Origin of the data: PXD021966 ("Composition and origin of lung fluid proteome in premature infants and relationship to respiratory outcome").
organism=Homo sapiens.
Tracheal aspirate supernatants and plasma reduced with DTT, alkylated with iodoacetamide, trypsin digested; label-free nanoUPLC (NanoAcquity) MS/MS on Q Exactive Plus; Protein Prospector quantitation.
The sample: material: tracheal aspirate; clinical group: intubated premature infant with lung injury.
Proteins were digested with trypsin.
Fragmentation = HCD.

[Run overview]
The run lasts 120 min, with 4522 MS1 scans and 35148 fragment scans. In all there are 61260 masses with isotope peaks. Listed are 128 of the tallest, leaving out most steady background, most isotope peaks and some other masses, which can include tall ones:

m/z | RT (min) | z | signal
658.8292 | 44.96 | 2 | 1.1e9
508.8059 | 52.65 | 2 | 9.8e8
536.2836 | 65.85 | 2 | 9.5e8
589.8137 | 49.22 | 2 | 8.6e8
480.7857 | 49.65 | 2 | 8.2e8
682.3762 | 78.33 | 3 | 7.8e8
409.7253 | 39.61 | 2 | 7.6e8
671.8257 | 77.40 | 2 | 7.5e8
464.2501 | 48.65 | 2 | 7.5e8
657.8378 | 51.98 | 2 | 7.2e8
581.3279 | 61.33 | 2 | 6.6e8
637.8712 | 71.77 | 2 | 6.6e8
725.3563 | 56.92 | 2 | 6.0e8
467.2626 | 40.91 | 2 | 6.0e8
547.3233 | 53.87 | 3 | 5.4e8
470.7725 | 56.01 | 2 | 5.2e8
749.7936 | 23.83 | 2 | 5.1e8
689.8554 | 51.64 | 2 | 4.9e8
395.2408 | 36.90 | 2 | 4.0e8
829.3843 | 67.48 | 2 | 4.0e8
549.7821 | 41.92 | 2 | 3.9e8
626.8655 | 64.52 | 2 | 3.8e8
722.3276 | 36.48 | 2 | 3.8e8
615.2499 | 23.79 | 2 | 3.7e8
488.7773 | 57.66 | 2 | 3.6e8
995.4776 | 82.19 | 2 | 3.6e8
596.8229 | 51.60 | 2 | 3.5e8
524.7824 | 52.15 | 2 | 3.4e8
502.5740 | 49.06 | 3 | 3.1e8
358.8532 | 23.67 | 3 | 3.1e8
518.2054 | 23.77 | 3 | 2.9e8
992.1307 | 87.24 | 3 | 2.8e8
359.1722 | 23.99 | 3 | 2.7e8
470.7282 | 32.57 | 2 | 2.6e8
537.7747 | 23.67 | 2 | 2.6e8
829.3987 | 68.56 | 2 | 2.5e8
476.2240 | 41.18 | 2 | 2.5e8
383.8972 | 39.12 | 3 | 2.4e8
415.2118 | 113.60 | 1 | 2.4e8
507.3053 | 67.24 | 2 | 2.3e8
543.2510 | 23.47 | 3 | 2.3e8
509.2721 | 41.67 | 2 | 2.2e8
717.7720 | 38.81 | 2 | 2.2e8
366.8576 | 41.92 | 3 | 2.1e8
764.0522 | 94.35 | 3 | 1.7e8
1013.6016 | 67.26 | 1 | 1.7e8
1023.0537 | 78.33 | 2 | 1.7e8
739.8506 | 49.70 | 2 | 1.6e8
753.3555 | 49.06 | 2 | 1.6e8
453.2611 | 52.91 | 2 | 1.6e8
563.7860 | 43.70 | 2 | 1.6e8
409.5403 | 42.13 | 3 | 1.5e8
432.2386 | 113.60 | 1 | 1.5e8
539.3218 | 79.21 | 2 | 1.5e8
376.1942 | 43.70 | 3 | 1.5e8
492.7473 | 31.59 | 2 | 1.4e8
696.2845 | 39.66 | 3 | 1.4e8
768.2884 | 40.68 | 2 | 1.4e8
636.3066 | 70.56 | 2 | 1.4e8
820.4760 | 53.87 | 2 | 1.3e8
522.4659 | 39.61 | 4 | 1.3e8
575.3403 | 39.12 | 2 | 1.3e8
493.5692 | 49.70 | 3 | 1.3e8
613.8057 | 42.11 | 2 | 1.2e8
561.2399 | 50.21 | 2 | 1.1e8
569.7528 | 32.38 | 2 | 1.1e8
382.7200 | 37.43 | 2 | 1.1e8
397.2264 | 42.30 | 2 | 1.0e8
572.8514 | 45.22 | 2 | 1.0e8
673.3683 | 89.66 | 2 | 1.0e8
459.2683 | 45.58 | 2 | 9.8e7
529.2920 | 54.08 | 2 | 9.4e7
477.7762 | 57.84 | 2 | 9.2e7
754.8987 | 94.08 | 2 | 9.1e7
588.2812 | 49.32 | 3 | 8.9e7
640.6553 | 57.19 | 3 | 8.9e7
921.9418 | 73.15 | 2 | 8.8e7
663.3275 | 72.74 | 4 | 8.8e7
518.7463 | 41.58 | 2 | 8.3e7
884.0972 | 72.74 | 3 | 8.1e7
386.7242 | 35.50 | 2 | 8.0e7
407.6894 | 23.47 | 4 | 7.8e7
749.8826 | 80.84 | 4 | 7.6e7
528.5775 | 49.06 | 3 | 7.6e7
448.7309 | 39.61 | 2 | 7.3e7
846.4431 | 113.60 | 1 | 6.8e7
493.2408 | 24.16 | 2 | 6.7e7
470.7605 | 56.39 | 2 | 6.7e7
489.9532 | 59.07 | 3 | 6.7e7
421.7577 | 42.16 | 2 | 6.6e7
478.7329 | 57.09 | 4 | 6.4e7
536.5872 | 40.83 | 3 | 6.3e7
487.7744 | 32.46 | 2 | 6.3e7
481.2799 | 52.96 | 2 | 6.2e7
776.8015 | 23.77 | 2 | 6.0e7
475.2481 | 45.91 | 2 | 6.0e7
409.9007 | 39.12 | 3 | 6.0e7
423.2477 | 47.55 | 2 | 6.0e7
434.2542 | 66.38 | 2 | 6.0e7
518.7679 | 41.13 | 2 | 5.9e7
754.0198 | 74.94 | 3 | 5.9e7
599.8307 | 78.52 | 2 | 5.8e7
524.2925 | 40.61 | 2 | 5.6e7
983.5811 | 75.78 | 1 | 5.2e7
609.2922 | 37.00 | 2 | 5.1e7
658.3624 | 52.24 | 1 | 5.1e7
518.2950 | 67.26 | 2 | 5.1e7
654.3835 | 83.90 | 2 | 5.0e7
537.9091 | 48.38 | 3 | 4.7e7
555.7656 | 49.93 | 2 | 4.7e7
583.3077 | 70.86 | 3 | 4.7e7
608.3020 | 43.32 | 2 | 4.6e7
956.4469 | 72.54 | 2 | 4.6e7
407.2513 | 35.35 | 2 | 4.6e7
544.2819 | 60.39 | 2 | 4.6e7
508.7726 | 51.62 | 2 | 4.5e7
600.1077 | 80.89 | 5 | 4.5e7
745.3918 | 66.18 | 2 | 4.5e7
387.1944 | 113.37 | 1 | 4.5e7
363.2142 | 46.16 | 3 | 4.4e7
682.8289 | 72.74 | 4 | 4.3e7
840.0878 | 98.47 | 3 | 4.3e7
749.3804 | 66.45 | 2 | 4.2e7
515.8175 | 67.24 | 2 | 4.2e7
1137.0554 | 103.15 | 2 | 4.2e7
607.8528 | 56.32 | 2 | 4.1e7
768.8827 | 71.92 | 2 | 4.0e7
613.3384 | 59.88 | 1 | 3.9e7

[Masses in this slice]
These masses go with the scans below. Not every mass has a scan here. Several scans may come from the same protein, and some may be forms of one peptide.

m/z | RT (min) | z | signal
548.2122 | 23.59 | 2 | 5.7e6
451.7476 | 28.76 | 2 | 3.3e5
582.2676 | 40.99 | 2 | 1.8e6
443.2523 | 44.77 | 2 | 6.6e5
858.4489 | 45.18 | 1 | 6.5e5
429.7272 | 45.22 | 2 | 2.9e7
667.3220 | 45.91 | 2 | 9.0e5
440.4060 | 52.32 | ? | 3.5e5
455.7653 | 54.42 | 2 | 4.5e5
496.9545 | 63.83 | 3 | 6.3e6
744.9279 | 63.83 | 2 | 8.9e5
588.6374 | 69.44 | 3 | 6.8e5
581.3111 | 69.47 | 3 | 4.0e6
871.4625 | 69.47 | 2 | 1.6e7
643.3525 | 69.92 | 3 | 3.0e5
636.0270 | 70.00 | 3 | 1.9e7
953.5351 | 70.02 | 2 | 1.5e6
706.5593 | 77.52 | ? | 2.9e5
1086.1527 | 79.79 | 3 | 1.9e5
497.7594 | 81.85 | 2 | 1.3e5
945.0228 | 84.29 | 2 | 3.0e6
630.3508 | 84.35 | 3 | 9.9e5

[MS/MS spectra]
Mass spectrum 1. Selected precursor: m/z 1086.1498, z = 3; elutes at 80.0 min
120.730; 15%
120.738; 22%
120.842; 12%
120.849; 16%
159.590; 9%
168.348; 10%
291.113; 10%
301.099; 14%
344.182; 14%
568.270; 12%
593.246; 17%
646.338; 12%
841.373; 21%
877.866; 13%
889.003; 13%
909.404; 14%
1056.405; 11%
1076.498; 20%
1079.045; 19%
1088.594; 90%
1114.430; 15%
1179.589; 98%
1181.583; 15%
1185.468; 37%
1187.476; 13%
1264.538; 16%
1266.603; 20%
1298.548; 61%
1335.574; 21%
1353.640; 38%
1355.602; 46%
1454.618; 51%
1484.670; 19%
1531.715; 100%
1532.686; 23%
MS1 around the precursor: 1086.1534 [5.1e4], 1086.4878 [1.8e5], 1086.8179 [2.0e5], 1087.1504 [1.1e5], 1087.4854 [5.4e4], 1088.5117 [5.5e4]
Fragment ions:
- y3 +PDL, 344.182
- y5 +HS, 568.270
- y7 +C[Carbamidomethyl]I, 841.373
- y10 +PLQ, 1179.589
- y11 +S, 1266.603
- y12 +S, 1353.640
- y13 +M, 1484.670
- b9, 1114.430
- b10 +A, 1185.468
- b10^2, 593.246
- b11 +L, 1298.548
- b12 +G, 1355.602
- b13 +V, 1454.618
- b16-H2O^2, 877.866
Peptide: GWDAH[Carbamidomethyl]TTC[Carbamidomethyl]QALGVC[Carbamidomethyl]GTMSSPLQC[Carbamidomethyl]IHSPDL
Est. probability: 0.25
Other possibilities: GWD[Carbamidomethyl]AHTTC[Carbamidomethyl]QALGVC[Carbamidomethyl]GTMSSPLQC[Carbamidomethyl]IHSPDL (confidence 0.05); anything else (confidence 0.70)
The fragments leave the site open.

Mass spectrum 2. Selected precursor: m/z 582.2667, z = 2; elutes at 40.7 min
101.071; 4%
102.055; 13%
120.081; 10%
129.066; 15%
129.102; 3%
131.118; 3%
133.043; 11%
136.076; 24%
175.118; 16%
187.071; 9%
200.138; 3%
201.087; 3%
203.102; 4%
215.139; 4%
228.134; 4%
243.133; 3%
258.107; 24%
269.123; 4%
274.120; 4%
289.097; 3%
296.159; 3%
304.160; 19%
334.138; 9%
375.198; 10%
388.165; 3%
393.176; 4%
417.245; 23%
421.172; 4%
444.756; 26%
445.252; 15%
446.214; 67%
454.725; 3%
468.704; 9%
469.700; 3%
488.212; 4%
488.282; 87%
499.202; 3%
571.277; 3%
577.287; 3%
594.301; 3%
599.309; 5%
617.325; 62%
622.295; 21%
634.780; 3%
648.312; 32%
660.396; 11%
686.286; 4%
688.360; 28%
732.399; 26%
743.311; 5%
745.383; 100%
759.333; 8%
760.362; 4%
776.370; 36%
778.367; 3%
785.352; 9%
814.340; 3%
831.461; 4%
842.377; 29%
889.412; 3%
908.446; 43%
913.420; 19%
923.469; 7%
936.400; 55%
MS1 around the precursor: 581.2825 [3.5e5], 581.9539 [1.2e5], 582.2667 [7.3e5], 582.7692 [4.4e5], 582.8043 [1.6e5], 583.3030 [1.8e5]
Fragment ions:
- y1 +R, 175.118
- y2 +E, 304.160
- y3 +A, 375.198
- y4 +L, 488.282
- y5 +C[Carbamidomethyl], 648.312
- y6 +Q, 776.370
- y7 +C[Carbamidomethyl], 936.400
- y7^2, 468.704
- b3 +GGI, 228.134
- b4 +C[Carbamidomethyl], 388.165
- a3, 200.138
- immonium Q, 101.071
- immonium E, 102.055
- immonium C(cam), 133.043
Peptide: GGIC[Carbamidomethyl]QC[Carbamidomethyl]LAER
Est. probability: 0.99

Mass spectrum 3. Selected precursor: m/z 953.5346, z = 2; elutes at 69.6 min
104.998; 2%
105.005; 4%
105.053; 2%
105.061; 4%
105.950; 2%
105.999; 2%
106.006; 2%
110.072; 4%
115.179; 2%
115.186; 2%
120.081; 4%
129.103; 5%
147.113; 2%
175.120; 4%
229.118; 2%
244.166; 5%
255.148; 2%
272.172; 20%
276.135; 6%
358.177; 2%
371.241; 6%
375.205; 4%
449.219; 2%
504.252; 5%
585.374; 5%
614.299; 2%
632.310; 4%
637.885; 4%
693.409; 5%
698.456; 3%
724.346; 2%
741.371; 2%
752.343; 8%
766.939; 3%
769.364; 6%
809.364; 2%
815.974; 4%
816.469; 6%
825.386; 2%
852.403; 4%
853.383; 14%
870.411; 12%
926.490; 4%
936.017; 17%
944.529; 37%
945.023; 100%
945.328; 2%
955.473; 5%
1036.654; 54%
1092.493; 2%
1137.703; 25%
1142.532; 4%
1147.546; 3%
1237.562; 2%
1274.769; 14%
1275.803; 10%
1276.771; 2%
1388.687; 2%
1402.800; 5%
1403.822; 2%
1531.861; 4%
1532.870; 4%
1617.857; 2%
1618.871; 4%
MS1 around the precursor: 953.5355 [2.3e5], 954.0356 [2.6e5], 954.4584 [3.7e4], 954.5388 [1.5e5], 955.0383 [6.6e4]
Fragment ions:
- y1 +R, 175.120
- y2 +P, 272.172
- y3 +V, 371.241
- y5 +TL, 585.374
- y6 +L, 698.456
- y9 +PQL, 1036.654
- y10 +T, 1137.703
- y11 +H, 1274.769
- y11^2, 637.885
- y13 +EQ, 1531.861
- y14^2 +V, 815.974
- b2 +QF, 276.135
- b3 +V, 375.205
- b4 +E, 504.252
- b5 +Q, 632.310
- b6 +H, 769.364
- b7 +T, 870.411
- y2-NH3, 255.148
- y12-NH3^2, 693.409
- b3-NH3, 358.177
- b5-H2O, 614.299
- b6-NH3, 752.343
- b7-H2O, 852.403
- b7-NH3, 853.383
- b14-NH3, 1617.857
- a6, 741.371
- prec-H2O^2, 944.529
- prec-NH3^2, 945.023
- internal VE, 229.118
- immonium H, 110.072
- immonium F, 120.081
- y14^2 13C, 816.469
- y13 13C, 1532.870
Peptide: QFVEQHTPQLLTLVPR
Est. probability: 0.99

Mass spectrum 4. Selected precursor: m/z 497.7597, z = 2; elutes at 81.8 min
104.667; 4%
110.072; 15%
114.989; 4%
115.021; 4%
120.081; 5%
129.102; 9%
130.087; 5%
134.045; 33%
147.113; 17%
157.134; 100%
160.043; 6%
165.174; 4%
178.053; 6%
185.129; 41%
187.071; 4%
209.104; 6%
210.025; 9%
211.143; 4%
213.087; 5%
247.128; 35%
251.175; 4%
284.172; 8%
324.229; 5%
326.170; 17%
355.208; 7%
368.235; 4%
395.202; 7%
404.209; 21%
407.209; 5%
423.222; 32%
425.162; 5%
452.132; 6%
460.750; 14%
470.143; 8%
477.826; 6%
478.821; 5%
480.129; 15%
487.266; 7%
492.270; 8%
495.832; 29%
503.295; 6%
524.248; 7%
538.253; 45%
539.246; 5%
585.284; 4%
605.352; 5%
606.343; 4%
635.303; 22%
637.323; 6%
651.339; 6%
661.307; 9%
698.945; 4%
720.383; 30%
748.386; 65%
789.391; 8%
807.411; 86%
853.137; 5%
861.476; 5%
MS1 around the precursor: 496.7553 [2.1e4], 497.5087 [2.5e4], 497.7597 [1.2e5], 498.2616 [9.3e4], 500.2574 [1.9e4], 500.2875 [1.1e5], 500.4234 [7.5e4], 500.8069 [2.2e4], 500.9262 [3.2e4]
Fragment ions:
- y1 +D, 134.045
- y2 +L, 247.128
- b2 +DP, 213.087
- b3 +L, 326.170
- b4 +P, 423.222
- b5 +D, 538.253
- b6 +P, 635.303
- b7 +L, 748.386
- b8 +L, 861.476
- y6-H2O, 651.339
- internal PLL, 324.229
Peptide: DPLPDPLLD
Est. probability: 0.99

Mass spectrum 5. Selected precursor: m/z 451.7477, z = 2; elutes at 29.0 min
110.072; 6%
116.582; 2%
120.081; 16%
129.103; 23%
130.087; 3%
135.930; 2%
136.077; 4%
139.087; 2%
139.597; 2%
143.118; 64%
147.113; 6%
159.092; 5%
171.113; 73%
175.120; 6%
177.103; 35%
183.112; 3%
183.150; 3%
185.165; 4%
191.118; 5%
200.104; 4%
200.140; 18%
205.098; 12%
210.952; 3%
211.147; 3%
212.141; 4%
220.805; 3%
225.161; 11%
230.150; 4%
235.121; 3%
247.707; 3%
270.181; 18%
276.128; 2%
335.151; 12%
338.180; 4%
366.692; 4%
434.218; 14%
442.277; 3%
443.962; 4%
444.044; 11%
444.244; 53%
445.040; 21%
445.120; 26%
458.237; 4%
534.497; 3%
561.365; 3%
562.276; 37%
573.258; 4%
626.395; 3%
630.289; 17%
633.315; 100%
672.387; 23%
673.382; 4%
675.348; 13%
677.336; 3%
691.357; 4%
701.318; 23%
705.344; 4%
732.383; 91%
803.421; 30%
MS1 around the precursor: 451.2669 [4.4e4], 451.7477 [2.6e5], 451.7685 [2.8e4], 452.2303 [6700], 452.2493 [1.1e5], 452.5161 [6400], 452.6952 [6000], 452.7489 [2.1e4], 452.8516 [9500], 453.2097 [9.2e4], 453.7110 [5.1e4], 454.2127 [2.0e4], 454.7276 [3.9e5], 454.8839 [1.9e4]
Fragment ions:
- y1 +R, 175.120
- y2 +C[Carbamidomethyl], 335.151
- y3 +V, 434.218
- y4 +Q, 562.276
- y5 +A, 633.315
- y6 +V, 732.383
- y6^2, 366.692
- y7 +A, 803.421
- b2 +VA, 171.113
- b3 +V, 270.181
- a2, 143.118
- internal AQ, 200.104
Peptide: VAVAQVC[Carbamidomethyl]R
Est. probability: 0.99

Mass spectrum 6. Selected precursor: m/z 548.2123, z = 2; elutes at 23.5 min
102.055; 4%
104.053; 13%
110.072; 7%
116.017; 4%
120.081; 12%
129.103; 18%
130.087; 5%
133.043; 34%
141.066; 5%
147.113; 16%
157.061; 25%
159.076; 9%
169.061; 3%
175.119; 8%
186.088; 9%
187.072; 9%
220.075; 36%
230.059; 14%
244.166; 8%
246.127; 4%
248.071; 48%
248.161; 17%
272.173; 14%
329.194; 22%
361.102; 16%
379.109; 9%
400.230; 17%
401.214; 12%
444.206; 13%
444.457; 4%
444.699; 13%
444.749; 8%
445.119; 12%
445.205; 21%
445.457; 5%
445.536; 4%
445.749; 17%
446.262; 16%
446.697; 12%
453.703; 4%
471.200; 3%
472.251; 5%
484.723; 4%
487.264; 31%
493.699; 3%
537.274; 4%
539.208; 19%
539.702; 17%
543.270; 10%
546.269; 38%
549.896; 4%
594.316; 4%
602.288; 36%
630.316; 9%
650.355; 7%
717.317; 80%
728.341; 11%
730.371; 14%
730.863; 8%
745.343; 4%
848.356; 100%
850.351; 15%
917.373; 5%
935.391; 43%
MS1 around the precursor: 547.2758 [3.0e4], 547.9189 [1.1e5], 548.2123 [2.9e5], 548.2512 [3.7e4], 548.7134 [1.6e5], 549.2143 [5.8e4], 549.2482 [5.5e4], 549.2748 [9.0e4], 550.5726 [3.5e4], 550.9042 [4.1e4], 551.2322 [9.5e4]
Fragment ions:
- y1 +R, 175.119
- y2 +P, 272.173
- y3 +G, 329.194
- y4 +A, 400.230
- y5 +S, 487.264
- y6 +D, 602.288
- y7 +D, 717.317
- y8 +M, 848.356
- y9 +S, 935.391
- b2 +C[Carbamidomethyl]S, 248.071
- b3 +M, 379.109
- y9-H2O, 917.373
- b2-H2O, 230.059
- b3-H2O, 361.102
- a1, 133.043
- a2, 220.075
- prec-H2O^2, 539.208
- prec-NH3^2, 539.702
- internal SA-H2O, 141.066
- internal SA, 159.076
- immonium M, 104.053
Peptide: C[Carbamidomethyl]SMDDSAGPR
Est. probability: 0.99

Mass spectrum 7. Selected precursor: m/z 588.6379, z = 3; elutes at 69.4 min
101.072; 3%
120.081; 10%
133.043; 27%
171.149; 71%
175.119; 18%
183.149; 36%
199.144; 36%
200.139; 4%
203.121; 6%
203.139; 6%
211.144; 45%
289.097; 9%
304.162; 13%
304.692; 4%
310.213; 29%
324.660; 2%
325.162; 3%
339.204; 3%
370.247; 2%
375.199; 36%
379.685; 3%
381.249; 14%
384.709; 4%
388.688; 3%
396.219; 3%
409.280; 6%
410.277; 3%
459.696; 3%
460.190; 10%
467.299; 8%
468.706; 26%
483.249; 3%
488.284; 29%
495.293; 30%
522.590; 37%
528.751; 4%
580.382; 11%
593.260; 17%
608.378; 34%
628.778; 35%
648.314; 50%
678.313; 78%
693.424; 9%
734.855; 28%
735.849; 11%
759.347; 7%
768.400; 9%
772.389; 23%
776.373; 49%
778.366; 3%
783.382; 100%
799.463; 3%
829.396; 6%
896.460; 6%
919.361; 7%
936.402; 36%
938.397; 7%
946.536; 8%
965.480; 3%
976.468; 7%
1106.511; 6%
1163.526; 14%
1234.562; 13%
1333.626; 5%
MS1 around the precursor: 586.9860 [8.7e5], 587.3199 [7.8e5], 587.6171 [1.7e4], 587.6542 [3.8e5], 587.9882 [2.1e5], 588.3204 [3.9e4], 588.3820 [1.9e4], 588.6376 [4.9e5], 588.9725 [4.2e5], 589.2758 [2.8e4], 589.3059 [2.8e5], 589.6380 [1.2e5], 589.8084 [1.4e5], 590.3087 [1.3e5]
Fragment ions: none
Peptide: no reliable match

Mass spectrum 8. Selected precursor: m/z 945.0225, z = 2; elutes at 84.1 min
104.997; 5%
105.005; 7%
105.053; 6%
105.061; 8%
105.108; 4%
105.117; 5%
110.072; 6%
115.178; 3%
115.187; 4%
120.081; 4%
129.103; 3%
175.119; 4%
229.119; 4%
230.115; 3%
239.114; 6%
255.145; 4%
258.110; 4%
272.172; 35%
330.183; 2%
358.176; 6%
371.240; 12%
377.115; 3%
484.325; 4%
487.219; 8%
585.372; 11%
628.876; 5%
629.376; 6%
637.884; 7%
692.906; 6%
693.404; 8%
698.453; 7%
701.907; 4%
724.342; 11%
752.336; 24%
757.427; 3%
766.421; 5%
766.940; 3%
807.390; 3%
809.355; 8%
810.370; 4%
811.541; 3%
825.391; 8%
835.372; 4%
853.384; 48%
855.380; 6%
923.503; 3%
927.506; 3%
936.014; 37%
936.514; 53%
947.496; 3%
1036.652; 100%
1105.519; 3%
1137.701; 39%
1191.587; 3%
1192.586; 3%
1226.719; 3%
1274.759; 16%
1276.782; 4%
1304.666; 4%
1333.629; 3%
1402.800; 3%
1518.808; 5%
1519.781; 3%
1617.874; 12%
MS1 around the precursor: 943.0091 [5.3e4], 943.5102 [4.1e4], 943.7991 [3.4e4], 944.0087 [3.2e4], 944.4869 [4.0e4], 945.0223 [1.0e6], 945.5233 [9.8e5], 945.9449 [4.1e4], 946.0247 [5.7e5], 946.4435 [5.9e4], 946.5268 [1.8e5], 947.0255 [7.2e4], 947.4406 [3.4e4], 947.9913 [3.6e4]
Compared with scan 3, this peptide measures about 17.02 Da lighter. Shared peaks include scan 3's y2, y3, y5, y6, y9, y10, y11 and y11^2. Moved by the same mass: that scan's b3 to 358.176, b4 to 487.219, b6 to 752.336, b7 to 853.384.
Fragment ions:
- y1 +R, 175.119
- y2 +P, 272.172
- y3 +V, 371.240
- y4 +L, 484.325
- y5 +T, 585.372
- y6 +L, 698.453
- y7 +L, 811.541
- y9 +PQ, 1036.652
- y10 +T, 1137.701
- y11 +H, 1274.759
- y11^2, 637.884
- y12^2 +Q, 701.907
- b3 +[Gln->pyro-Glu]-QFV, 358.176
- b4 +E, 487.219
- b6 +QH, 752.336
- b7 +T, 853.384
- b10 +PQL, 1191.587
- b11 +L, 1304.666
- b13 +TL, 1518.808
- b14 +V, 1617.874
- y2-NH3, 255.145
- y11-H2O^2, 628.876
- y11-NH3^2, 629.376
- y12-H2O^2, 692.906
- y12-NH3^2, 693.404
- y13-H2O^2, 757.427
- b7-H2O, 835.372
- a3, 330.183
- a6, 724.342
- a7, 825.391
- prec-H2O^2, 936.014
- prec-NH3^2, 936.514
- internal VE, 229.119
- internal EQ-CO, 230.115
- internal HT, 239.114
- internal EQ, 258.110
- immonium H, 110.072
- immonium F, 120.081
- b10 13C, 1192.586
Peptide: [Gln->pyro-Glu]-QFVEQHTPQLLTLVPR
Est. probability: 0.99

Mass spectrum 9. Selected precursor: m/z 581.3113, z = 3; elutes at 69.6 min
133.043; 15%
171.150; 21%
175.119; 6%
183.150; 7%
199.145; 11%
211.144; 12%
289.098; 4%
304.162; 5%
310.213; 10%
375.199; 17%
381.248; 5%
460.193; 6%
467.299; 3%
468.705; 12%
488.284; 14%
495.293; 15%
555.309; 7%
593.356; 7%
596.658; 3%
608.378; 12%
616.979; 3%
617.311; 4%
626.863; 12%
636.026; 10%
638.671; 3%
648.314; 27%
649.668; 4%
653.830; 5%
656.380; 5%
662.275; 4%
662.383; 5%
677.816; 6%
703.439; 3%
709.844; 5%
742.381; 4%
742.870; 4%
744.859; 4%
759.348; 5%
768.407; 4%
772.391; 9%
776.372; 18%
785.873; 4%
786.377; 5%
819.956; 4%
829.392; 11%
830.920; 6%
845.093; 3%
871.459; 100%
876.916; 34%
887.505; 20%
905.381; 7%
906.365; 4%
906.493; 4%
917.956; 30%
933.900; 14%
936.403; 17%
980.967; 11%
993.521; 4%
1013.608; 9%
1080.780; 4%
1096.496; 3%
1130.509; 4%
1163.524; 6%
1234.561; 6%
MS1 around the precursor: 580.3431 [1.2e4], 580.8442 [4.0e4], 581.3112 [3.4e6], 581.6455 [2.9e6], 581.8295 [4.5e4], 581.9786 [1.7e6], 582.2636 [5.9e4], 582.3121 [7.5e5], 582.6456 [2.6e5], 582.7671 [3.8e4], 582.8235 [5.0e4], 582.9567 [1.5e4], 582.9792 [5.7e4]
Against scan 2, this peptide measures about 578.39 Da heavier. Shared peaks include scan 2's y1, y2, y3, y4, y5, y6, y7 and y7^2.
Fragment ions:
- y1 +R, 175.119
- y2 +E, 304.162
- y3 +A, 375.199
- y4 +L, 488.284
- y5 +C[Carbamidomethyl], 648.314
- y6 +Q, 776.372
- y7 +C[Carbamidomethyl], 936.403
- y7^2, 468.705
- y10 +GGI, 1163.524
- y11 +A, 1234.561
- y14^2 +PLV, 772.391
- b2 +VV, 199.145
- y6-NH3, 759.348
- y7-NH3^2, 460.193
- a2, 171.150
- prec^2, 871.459
- internal VPL, 310.213
- internal PLVA, 381.248
- internal PLVAGG, 495.293
- immonium C(cam), 133.043
Peptide: VVPLVAGGIC[Carbamidomethyl]QC[Carbamidomethyl]LAER
Est. probability: 0.99

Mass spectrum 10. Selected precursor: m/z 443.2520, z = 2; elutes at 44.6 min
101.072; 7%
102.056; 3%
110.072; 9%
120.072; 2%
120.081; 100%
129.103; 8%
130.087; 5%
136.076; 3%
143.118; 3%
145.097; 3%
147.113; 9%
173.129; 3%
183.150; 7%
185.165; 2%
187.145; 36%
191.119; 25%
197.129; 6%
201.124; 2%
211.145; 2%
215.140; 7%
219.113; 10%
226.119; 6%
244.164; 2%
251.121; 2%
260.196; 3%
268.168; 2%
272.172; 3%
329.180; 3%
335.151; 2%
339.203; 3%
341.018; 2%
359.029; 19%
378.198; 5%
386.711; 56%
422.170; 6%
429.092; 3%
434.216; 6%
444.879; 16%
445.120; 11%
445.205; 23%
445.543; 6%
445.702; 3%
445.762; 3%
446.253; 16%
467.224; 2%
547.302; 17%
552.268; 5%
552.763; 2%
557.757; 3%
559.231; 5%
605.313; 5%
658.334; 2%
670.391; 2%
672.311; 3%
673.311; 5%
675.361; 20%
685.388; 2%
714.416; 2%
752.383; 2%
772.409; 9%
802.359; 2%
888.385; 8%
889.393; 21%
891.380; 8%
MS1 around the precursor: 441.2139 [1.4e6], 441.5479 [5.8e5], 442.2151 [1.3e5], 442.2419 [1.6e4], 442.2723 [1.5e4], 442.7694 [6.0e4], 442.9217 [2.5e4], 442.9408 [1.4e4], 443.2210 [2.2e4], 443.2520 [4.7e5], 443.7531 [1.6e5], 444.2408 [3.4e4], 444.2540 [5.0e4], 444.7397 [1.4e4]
Fragment ions:
- y2 +C[Carbamidomethyl]R, 335.151
- y3 +V, 434.216
- y4 +L, 547.302
- y5 +Q, 675.361
- y6 +P, 772.409
- y6^2, 386.711
- b2 +LP, 211.145
- b3 +Q, 339.203
- y5-NH3, 658.334
- y6-NH3^2, 378.198
- a2, 183.150
- immonium Q, 101.072
Peptide: LPQLVC[Carbamidomethyl]R
Est. probability: 0.98

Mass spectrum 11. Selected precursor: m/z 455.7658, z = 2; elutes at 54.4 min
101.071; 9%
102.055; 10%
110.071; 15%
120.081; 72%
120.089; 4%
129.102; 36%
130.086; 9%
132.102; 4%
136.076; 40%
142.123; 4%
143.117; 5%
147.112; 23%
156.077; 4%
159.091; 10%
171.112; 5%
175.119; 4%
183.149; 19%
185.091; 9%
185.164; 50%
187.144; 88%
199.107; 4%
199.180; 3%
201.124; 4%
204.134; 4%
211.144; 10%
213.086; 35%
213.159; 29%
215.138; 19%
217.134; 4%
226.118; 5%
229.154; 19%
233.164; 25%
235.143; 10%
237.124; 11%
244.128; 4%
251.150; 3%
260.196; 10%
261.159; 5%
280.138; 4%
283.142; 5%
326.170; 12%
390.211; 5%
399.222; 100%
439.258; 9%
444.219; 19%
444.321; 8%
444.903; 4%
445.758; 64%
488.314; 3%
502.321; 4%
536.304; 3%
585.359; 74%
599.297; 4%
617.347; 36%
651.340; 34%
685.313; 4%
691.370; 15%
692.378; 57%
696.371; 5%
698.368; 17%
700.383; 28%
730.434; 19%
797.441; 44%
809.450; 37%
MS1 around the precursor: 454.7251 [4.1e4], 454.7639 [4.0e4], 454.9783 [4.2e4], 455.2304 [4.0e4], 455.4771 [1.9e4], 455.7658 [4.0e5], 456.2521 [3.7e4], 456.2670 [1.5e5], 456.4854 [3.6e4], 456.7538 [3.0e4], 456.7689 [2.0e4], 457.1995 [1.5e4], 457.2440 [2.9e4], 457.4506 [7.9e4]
Fragment ions:
- y1 +K, 147.112
- y5, 585.359
- y6 +D, 700.383
- y7 +P, 797.441
- y7^2, 399.222
- b2 +LP, 211.144
- b3 +D, 326.170
- b5 +PL, 536.304
- y1-H2O, 129.102
- y1-NH3, 130.086
- y2-H2O, 244.128
- a2, 183.149
Peptide: LPDPLLDK
Est. probability: 0.99

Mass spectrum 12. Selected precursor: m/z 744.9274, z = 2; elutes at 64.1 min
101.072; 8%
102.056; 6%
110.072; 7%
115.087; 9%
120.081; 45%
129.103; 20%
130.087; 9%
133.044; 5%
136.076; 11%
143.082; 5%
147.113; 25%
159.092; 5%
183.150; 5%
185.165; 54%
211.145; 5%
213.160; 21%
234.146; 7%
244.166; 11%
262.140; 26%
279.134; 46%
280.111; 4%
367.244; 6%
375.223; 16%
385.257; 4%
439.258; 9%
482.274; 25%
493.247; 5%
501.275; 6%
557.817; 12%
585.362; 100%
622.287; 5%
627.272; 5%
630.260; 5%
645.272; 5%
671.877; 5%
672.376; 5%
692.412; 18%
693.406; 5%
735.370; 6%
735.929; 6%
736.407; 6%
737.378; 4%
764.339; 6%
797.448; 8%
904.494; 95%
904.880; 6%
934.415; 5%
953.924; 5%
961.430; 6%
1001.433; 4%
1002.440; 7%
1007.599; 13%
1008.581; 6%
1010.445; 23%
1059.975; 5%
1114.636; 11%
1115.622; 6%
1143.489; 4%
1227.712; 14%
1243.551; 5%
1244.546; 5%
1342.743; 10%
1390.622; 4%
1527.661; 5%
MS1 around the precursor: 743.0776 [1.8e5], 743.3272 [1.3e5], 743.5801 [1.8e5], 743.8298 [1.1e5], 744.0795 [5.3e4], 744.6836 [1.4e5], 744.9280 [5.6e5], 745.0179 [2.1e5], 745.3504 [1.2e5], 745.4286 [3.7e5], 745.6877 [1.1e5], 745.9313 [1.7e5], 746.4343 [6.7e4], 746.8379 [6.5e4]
Compared with scan 11, this peptide measures about 578.32 Da heavier. Shared peaks include that scan's y1, y5 and y7. Shifted by that mass: scan 11's b3 to 904.494 (b8 here), b5 to 1114.636 (b10 here).
Fragment ions:
- y1 +K, 147.113
- y2 +D, 262.140
- y3 +L, 375.223
- y5 +PL, 585.362
- y7 +PD, 797.448
- b2 +PL, 211.145
- b3 +R, 367.244
- b4 +D, 482.274
- b6 +PL, 692.412
- b8 +PD, 904.494
- b9^2 +P, 501.275
- b10 +L, 1114.636
- b10^2, 557.817
- b11 +L, 1227.712
- b12 +D, 1342.743
- b12^2, 671.877
- y1-H2O, 129.103
- y1-NH3, 130.087
- a2, 183.150
- prec-H2O^2, 735.929
- prec-NH3^2, 736.407
- internal DPLL, 439.258
- b12^2 13C, 672.376
Peptide: PLRDPLPDPLLDK
Est. probability: 0.99

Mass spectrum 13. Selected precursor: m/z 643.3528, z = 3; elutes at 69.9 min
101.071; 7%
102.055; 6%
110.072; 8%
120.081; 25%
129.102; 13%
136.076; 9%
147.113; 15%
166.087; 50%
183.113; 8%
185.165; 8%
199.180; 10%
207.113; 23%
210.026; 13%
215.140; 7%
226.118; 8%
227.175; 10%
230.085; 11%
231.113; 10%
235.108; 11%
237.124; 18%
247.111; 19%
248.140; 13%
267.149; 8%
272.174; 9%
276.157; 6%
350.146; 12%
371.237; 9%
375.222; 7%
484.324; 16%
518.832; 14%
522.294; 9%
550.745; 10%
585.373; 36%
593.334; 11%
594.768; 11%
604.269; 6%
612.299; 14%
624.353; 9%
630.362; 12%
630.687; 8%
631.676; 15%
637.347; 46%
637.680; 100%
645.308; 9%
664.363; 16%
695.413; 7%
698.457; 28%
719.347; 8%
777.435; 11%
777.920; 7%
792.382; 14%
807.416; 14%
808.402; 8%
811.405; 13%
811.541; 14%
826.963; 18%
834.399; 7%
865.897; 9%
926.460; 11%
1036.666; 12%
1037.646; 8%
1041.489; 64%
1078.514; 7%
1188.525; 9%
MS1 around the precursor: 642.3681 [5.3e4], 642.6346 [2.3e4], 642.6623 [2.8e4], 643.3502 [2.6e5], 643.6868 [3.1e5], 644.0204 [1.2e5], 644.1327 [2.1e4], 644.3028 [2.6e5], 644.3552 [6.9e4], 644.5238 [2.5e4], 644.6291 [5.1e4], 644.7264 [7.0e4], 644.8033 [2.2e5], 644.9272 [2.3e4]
Compared with scan 3, this peptide measures about 21.98 Da heavier. Shared peaks include that scan's y2, y3, y5, y6 and y9. Shifted by that mass, divided by the ion's charge: that scan's y14^2 to 826.963.
Fragment ions:
- y2 +PR, 272.174
- y3 +V, 371.237
- y4 +L, 484.324
- y5 +T, 585.373
- y6 +L, 698.457
- y7 +L, 811.541
- y9 +PQ, 1036.666
- y9^2, 518.832
- y13^2, 777.435
- y14^2 +V, 826.963
- b9-NH3^2, 550.745
- a1, 101.071
- a2, 248.140
- prec-H2O^3, 637.347
- prec-NH3^3, 637.680
- immonium H, 110.072
- immonium F, 120.081
Peptide: QFVEQHTPQLLTLVPR plus a sodium ion in place of a proton (+21.982 Da), site not determined
Est. probability: 0.90

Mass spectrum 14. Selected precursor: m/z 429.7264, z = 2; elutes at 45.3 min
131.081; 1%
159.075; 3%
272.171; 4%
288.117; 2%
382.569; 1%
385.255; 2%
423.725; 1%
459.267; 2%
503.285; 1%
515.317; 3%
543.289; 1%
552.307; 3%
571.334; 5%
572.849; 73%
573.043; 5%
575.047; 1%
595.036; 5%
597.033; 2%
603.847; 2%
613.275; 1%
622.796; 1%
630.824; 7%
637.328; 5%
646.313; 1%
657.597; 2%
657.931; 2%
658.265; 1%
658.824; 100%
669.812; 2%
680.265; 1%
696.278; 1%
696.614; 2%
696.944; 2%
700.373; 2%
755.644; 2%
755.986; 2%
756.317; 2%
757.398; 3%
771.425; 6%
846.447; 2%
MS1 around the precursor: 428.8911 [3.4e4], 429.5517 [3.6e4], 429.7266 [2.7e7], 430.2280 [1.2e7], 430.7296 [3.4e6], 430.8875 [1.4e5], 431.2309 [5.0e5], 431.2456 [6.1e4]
Fragment ions:
- y2 +PR, 272.171
- y3 +L, 385.255
- y4 +W, 571.334
- y5 +E, 700.373
- y6 +G, 757.398
- b2 +TG, 159.075
- b3 +E, 288.117
- a2, 131.081
Peptide: TGEWLPR
Est. probability: 0.85
Other possibilities: anything else (confidence 0.15)

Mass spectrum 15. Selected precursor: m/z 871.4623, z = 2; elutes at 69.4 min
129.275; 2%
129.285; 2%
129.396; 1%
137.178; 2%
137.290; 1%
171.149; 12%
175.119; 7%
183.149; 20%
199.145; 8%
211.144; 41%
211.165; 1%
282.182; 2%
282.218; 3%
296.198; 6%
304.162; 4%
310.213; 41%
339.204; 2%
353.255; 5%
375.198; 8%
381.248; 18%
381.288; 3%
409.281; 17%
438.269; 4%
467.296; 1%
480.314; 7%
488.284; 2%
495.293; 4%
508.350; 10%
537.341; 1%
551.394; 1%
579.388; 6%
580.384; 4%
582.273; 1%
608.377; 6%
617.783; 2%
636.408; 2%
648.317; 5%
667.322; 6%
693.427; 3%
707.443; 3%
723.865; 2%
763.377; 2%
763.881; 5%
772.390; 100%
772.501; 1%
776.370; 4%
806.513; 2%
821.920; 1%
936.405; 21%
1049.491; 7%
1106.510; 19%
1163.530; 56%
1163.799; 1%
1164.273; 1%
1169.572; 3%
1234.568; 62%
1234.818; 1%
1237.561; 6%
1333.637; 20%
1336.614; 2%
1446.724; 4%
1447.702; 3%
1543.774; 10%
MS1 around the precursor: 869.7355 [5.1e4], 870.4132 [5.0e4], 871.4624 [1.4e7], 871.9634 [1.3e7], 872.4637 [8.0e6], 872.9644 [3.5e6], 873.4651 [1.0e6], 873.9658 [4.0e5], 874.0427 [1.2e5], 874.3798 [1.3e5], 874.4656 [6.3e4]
The same neutral mass as scan 9, at another charge and at about the same time. Recurring here: that scan's y3, y4, y5, y6, y7, y10, y11 and y14^2.
Fragment ions:
- y1 +R, 175.119
- y2 +E, 304.162
- y3 +A, 375.198
- y4 +L, 488.284
- y5 +C[Carbamidomethyl], 648.317
- y6 +Q, 776.370
- y7 +C[Carbamidomethyl], 936.405
- y8 +I, 1049.491
- y9 +G, 1106.510
- y10 +G, 1163.530
- y10^2, 582.273
- y11 +A, 1234.568
- y11^2, 617.783
- y12 +V, 1333.637
- y12^2, 667.322
- y13 +L, 1446.724
- y13^2, 723.865
- y14 +P, 1543.774
- y14^2, 772.390
- y15^2 +V, 821.920
- b2 +VV, 199.145
- b3 +P, 296.198
- b4 +L, 409.281
- b5 +V, 508.350
- b6 +A, 579.388
- b7 +G, 636.408
- b8 +G, 693.427
- b9 +I, 806.513
- y14-NH3^2, 763.881
- a2, 171.149
- a4, 381.288
- a6, 551.394
- internal PL-CO, 183.149
- internal PL, 211.144
- internal VPL, 310.213
- internal PLVA, 381.248
- internal PLVAG, 438.269
- internal PLVAGG, 495.293
Peptide: VVPLVAGGIC[Carbamidomethyl]QC[Carbamidomethyl]LAER
Est. probability: 0.99

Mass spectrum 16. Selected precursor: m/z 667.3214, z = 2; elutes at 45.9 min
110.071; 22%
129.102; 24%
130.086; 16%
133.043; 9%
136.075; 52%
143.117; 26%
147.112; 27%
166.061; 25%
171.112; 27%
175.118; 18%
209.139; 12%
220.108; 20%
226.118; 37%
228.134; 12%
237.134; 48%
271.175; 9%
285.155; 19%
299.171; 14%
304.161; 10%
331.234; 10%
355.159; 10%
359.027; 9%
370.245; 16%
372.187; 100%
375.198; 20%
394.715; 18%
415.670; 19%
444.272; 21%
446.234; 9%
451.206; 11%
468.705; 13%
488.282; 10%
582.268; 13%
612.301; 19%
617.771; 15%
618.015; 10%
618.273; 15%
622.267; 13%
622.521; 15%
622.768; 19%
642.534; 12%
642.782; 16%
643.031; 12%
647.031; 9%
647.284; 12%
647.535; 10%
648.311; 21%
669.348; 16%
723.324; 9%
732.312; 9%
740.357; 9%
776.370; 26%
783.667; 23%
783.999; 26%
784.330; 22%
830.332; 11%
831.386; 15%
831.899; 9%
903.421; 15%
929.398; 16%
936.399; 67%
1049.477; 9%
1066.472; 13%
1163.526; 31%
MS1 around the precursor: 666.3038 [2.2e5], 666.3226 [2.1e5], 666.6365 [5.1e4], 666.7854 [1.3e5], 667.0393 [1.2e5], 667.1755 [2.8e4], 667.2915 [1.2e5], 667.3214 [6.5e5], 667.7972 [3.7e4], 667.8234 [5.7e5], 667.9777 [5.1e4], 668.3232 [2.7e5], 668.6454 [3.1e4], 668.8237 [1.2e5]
Compared with scan 2, this peptide measures about 170.11 Da heavier. The peaks in common include that scan's y1, y2, y3, y4, y5, y6, y7 and y7^2.
Fragment ions:
- y1 +R, 175.118
- y2 +E, 304.161
- y3 +A, 375.198
- y4 +L, 488.282
- y5 +C[Carbamidomethyl], 648.311
- y6 +Q, 776.370
- y7 +C[Carbamidomethyl], 936.399
- y7^2, 468.705
- y8 +I, 1049.477
- y10 +GG, 1163.526
- y10^2, 582.268
- b2 +VA, 171.112
- b3 +G, 228.134
- b4 +G, 285.155
- a2, 143.117
- internal AGGI, 299.171
- immonium C(cam), 133.043
Peptide: VAGGIC[Carbamidomethyl]QC[Carbamidomethyl]LAER
Est. probability: 0.99

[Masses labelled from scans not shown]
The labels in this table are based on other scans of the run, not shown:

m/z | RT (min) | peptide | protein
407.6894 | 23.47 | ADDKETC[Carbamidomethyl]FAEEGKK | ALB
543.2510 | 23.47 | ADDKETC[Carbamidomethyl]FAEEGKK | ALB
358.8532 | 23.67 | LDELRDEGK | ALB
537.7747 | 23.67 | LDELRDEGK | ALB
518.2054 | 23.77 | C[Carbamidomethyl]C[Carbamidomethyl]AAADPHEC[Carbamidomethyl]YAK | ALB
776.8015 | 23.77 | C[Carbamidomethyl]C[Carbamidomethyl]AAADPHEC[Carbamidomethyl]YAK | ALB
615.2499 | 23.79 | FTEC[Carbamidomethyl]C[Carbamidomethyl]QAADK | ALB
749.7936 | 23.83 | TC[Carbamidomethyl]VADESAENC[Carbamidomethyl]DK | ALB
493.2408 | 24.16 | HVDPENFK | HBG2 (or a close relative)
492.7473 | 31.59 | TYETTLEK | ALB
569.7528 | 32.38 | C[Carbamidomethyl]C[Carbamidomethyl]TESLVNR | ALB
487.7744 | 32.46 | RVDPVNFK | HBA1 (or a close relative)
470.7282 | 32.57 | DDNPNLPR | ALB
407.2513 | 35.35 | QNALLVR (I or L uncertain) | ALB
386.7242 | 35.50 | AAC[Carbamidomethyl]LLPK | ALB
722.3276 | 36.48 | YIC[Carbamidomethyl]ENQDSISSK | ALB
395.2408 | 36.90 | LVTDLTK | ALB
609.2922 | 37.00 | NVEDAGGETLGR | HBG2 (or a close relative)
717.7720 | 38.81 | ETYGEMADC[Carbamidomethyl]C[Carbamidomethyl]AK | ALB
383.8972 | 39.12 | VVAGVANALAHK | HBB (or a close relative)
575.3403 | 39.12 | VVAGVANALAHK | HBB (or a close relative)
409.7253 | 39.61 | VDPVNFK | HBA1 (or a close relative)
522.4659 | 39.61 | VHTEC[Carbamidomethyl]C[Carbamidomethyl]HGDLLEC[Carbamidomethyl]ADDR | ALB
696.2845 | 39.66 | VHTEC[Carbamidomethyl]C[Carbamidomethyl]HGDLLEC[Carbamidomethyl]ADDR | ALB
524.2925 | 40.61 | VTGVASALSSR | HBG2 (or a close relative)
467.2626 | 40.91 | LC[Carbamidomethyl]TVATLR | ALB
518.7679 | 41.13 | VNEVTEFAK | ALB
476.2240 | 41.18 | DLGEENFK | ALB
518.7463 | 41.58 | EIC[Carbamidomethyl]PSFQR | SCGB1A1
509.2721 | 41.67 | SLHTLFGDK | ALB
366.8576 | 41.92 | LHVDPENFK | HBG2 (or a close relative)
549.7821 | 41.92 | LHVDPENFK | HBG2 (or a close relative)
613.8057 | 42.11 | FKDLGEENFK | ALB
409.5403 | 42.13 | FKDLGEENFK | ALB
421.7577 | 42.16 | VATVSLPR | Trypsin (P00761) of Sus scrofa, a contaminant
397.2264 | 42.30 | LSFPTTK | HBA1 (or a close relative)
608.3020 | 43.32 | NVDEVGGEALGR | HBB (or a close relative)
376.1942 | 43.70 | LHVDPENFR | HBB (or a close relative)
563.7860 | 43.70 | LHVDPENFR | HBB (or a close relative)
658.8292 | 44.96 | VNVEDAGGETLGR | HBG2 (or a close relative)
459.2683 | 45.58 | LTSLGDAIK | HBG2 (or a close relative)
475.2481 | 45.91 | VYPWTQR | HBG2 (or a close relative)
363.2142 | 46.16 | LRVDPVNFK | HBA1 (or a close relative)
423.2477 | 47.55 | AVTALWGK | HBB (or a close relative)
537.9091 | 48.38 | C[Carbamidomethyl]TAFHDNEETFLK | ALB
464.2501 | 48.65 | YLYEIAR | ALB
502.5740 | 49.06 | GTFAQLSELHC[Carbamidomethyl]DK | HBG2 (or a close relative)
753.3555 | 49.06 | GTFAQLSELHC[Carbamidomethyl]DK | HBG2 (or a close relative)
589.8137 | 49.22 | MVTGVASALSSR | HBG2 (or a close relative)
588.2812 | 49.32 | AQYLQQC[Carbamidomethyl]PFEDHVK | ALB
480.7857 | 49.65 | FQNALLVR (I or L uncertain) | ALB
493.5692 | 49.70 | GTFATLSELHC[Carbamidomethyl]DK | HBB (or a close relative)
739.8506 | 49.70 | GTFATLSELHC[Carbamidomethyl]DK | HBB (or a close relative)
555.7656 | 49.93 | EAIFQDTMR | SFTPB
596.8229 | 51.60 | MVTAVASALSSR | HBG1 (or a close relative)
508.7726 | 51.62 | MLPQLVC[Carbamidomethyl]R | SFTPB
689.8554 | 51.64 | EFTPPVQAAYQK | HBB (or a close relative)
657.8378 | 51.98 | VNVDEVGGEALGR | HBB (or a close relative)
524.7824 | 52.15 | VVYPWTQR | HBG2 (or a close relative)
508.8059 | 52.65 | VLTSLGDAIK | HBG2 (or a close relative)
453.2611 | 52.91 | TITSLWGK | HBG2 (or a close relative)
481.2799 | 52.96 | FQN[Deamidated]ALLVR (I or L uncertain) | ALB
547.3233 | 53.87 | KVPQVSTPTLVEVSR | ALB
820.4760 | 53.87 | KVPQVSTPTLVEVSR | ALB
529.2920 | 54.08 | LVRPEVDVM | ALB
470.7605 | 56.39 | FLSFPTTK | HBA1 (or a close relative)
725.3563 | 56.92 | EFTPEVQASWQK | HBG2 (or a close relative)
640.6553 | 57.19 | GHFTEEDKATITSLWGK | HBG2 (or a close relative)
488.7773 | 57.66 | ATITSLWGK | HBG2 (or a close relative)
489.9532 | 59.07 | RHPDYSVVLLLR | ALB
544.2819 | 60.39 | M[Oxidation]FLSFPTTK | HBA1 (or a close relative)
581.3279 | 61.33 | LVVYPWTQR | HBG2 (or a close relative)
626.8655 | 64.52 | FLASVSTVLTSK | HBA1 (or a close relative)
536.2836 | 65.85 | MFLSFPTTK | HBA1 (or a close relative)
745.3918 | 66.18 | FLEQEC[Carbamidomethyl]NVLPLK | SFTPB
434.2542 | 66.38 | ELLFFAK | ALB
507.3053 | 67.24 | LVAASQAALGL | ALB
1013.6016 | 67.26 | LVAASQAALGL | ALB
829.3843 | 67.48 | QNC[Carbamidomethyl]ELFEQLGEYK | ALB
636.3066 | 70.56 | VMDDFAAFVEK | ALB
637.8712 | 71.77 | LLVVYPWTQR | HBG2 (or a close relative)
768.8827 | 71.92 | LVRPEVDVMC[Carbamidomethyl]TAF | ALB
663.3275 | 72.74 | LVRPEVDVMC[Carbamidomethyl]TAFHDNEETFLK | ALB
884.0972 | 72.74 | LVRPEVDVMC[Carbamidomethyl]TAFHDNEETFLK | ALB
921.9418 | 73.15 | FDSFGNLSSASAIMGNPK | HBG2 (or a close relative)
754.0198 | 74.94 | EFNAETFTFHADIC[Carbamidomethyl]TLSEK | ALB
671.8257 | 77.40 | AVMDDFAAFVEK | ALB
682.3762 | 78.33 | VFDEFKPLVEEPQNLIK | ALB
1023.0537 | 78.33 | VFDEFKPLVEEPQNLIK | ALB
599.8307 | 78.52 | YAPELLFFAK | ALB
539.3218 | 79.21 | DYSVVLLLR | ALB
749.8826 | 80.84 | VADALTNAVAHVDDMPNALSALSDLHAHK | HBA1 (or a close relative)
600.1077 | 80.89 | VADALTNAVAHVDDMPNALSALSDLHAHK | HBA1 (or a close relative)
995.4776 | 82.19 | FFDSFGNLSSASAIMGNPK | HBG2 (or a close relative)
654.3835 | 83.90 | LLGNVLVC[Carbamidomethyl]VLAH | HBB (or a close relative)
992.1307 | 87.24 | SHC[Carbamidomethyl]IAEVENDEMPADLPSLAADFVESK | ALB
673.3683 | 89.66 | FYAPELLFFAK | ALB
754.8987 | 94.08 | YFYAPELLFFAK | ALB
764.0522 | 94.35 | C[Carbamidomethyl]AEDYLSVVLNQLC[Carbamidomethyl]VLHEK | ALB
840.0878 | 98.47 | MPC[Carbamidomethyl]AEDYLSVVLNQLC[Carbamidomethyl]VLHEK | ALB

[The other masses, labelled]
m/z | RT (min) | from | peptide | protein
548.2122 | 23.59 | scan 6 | C[Carbamidomethyl]SMDDSAGPR | SFTPB
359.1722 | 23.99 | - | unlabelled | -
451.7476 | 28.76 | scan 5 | VAVAQVC[Carbamidomethyl]R | SFTPB
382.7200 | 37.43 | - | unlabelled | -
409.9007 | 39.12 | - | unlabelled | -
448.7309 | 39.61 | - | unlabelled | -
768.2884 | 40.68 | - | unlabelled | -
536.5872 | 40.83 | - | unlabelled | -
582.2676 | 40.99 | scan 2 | GGIC[Carbamidomethyl]QC[Carbamidomethyl]LAER | SFTPB
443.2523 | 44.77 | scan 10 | LPQLVC[Carbamidomethyl]R | SFTPB
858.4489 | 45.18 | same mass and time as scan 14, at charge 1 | TGEWLPR | SFTPB
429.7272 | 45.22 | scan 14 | TGEWLPR | SFTPB
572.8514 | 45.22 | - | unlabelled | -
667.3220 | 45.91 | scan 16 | VAGGIC[Carbamidomethyl]QC[Carbamidomethyl]LAER | SFTPB
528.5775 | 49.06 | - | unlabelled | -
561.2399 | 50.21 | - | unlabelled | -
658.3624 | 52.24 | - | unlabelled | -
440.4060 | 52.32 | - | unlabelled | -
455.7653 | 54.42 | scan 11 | LPDPLLDK | SFTPB
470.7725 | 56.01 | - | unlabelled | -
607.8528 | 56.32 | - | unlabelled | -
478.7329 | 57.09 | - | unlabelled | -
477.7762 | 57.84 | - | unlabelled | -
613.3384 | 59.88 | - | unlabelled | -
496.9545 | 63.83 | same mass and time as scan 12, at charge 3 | PLRDPLPDPLLDK | SFTPB
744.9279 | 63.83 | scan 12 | PLRDPLPDPLLDK | SFTPB
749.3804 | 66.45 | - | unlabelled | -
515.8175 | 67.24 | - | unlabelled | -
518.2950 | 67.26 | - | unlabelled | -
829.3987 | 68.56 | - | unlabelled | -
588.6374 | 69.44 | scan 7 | unlabelled | -
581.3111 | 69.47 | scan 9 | VVPLVAGGIC[Carbamidomethyl]QC[Carbamidomethyl]LAER | SFTPB
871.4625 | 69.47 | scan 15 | VVPLVAGGIC[Carbamidomethyl]QC[Carbamidomethyl]LAER | SFTPB
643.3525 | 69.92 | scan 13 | QFVEQHTPQLLTLVPR with a sodium ion in place of a proton (+21.982 Da) (unlocalised) | SFTPB
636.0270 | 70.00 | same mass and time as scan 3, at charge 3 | QFVEQHTPQLLTLVPR | SFTPB
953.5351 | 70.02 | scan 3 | QFVEQHTPQLLTLVPR | SFTPB
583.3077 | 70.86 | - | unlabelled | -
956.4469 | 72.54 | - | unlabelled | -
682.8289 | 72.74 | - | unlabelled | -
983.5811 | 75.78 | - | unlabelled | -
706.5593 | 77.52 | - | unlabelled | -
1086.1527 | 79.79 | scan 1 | GWDAH[Carbamidomethyl]TTC[Carbamidomethyl]QALGVC[Carbamidomethyl]GTMSSPLQC[Carbamidomethyl]IHSPDL (only a guess) | SFTPB, if the peptide is right
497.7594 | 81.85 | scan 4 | DPLPDPLLD | SFTPB
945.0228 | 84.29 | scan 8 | [Gln->pyro-Glu]-QFVEQHTPQLLTLVPR | SFTPB
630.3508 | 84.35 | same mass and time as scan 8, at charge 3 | [Gln->pyro-Glu]-QFVEQHTPQLLTLVPR | SFTPB
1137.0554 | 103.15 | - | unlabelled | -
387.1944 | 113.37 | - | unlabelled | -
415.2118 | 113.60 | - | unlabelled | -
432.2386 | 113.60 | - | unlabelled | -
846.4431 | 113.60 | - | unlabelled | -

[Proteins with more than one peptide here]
- Scans 2, 3, 4, 5, 6, 8, 9, 10, 11, 12, 13, 14, 15 and 16: 11 peptides of Pulmonary surfactant-associated protein B (SFTPB, P07988). These scans cover residues 163-175, 229-252, 266-272, 277-286, 289-295 and 337-352 of its 381 residues. Scan 1 may belong here too.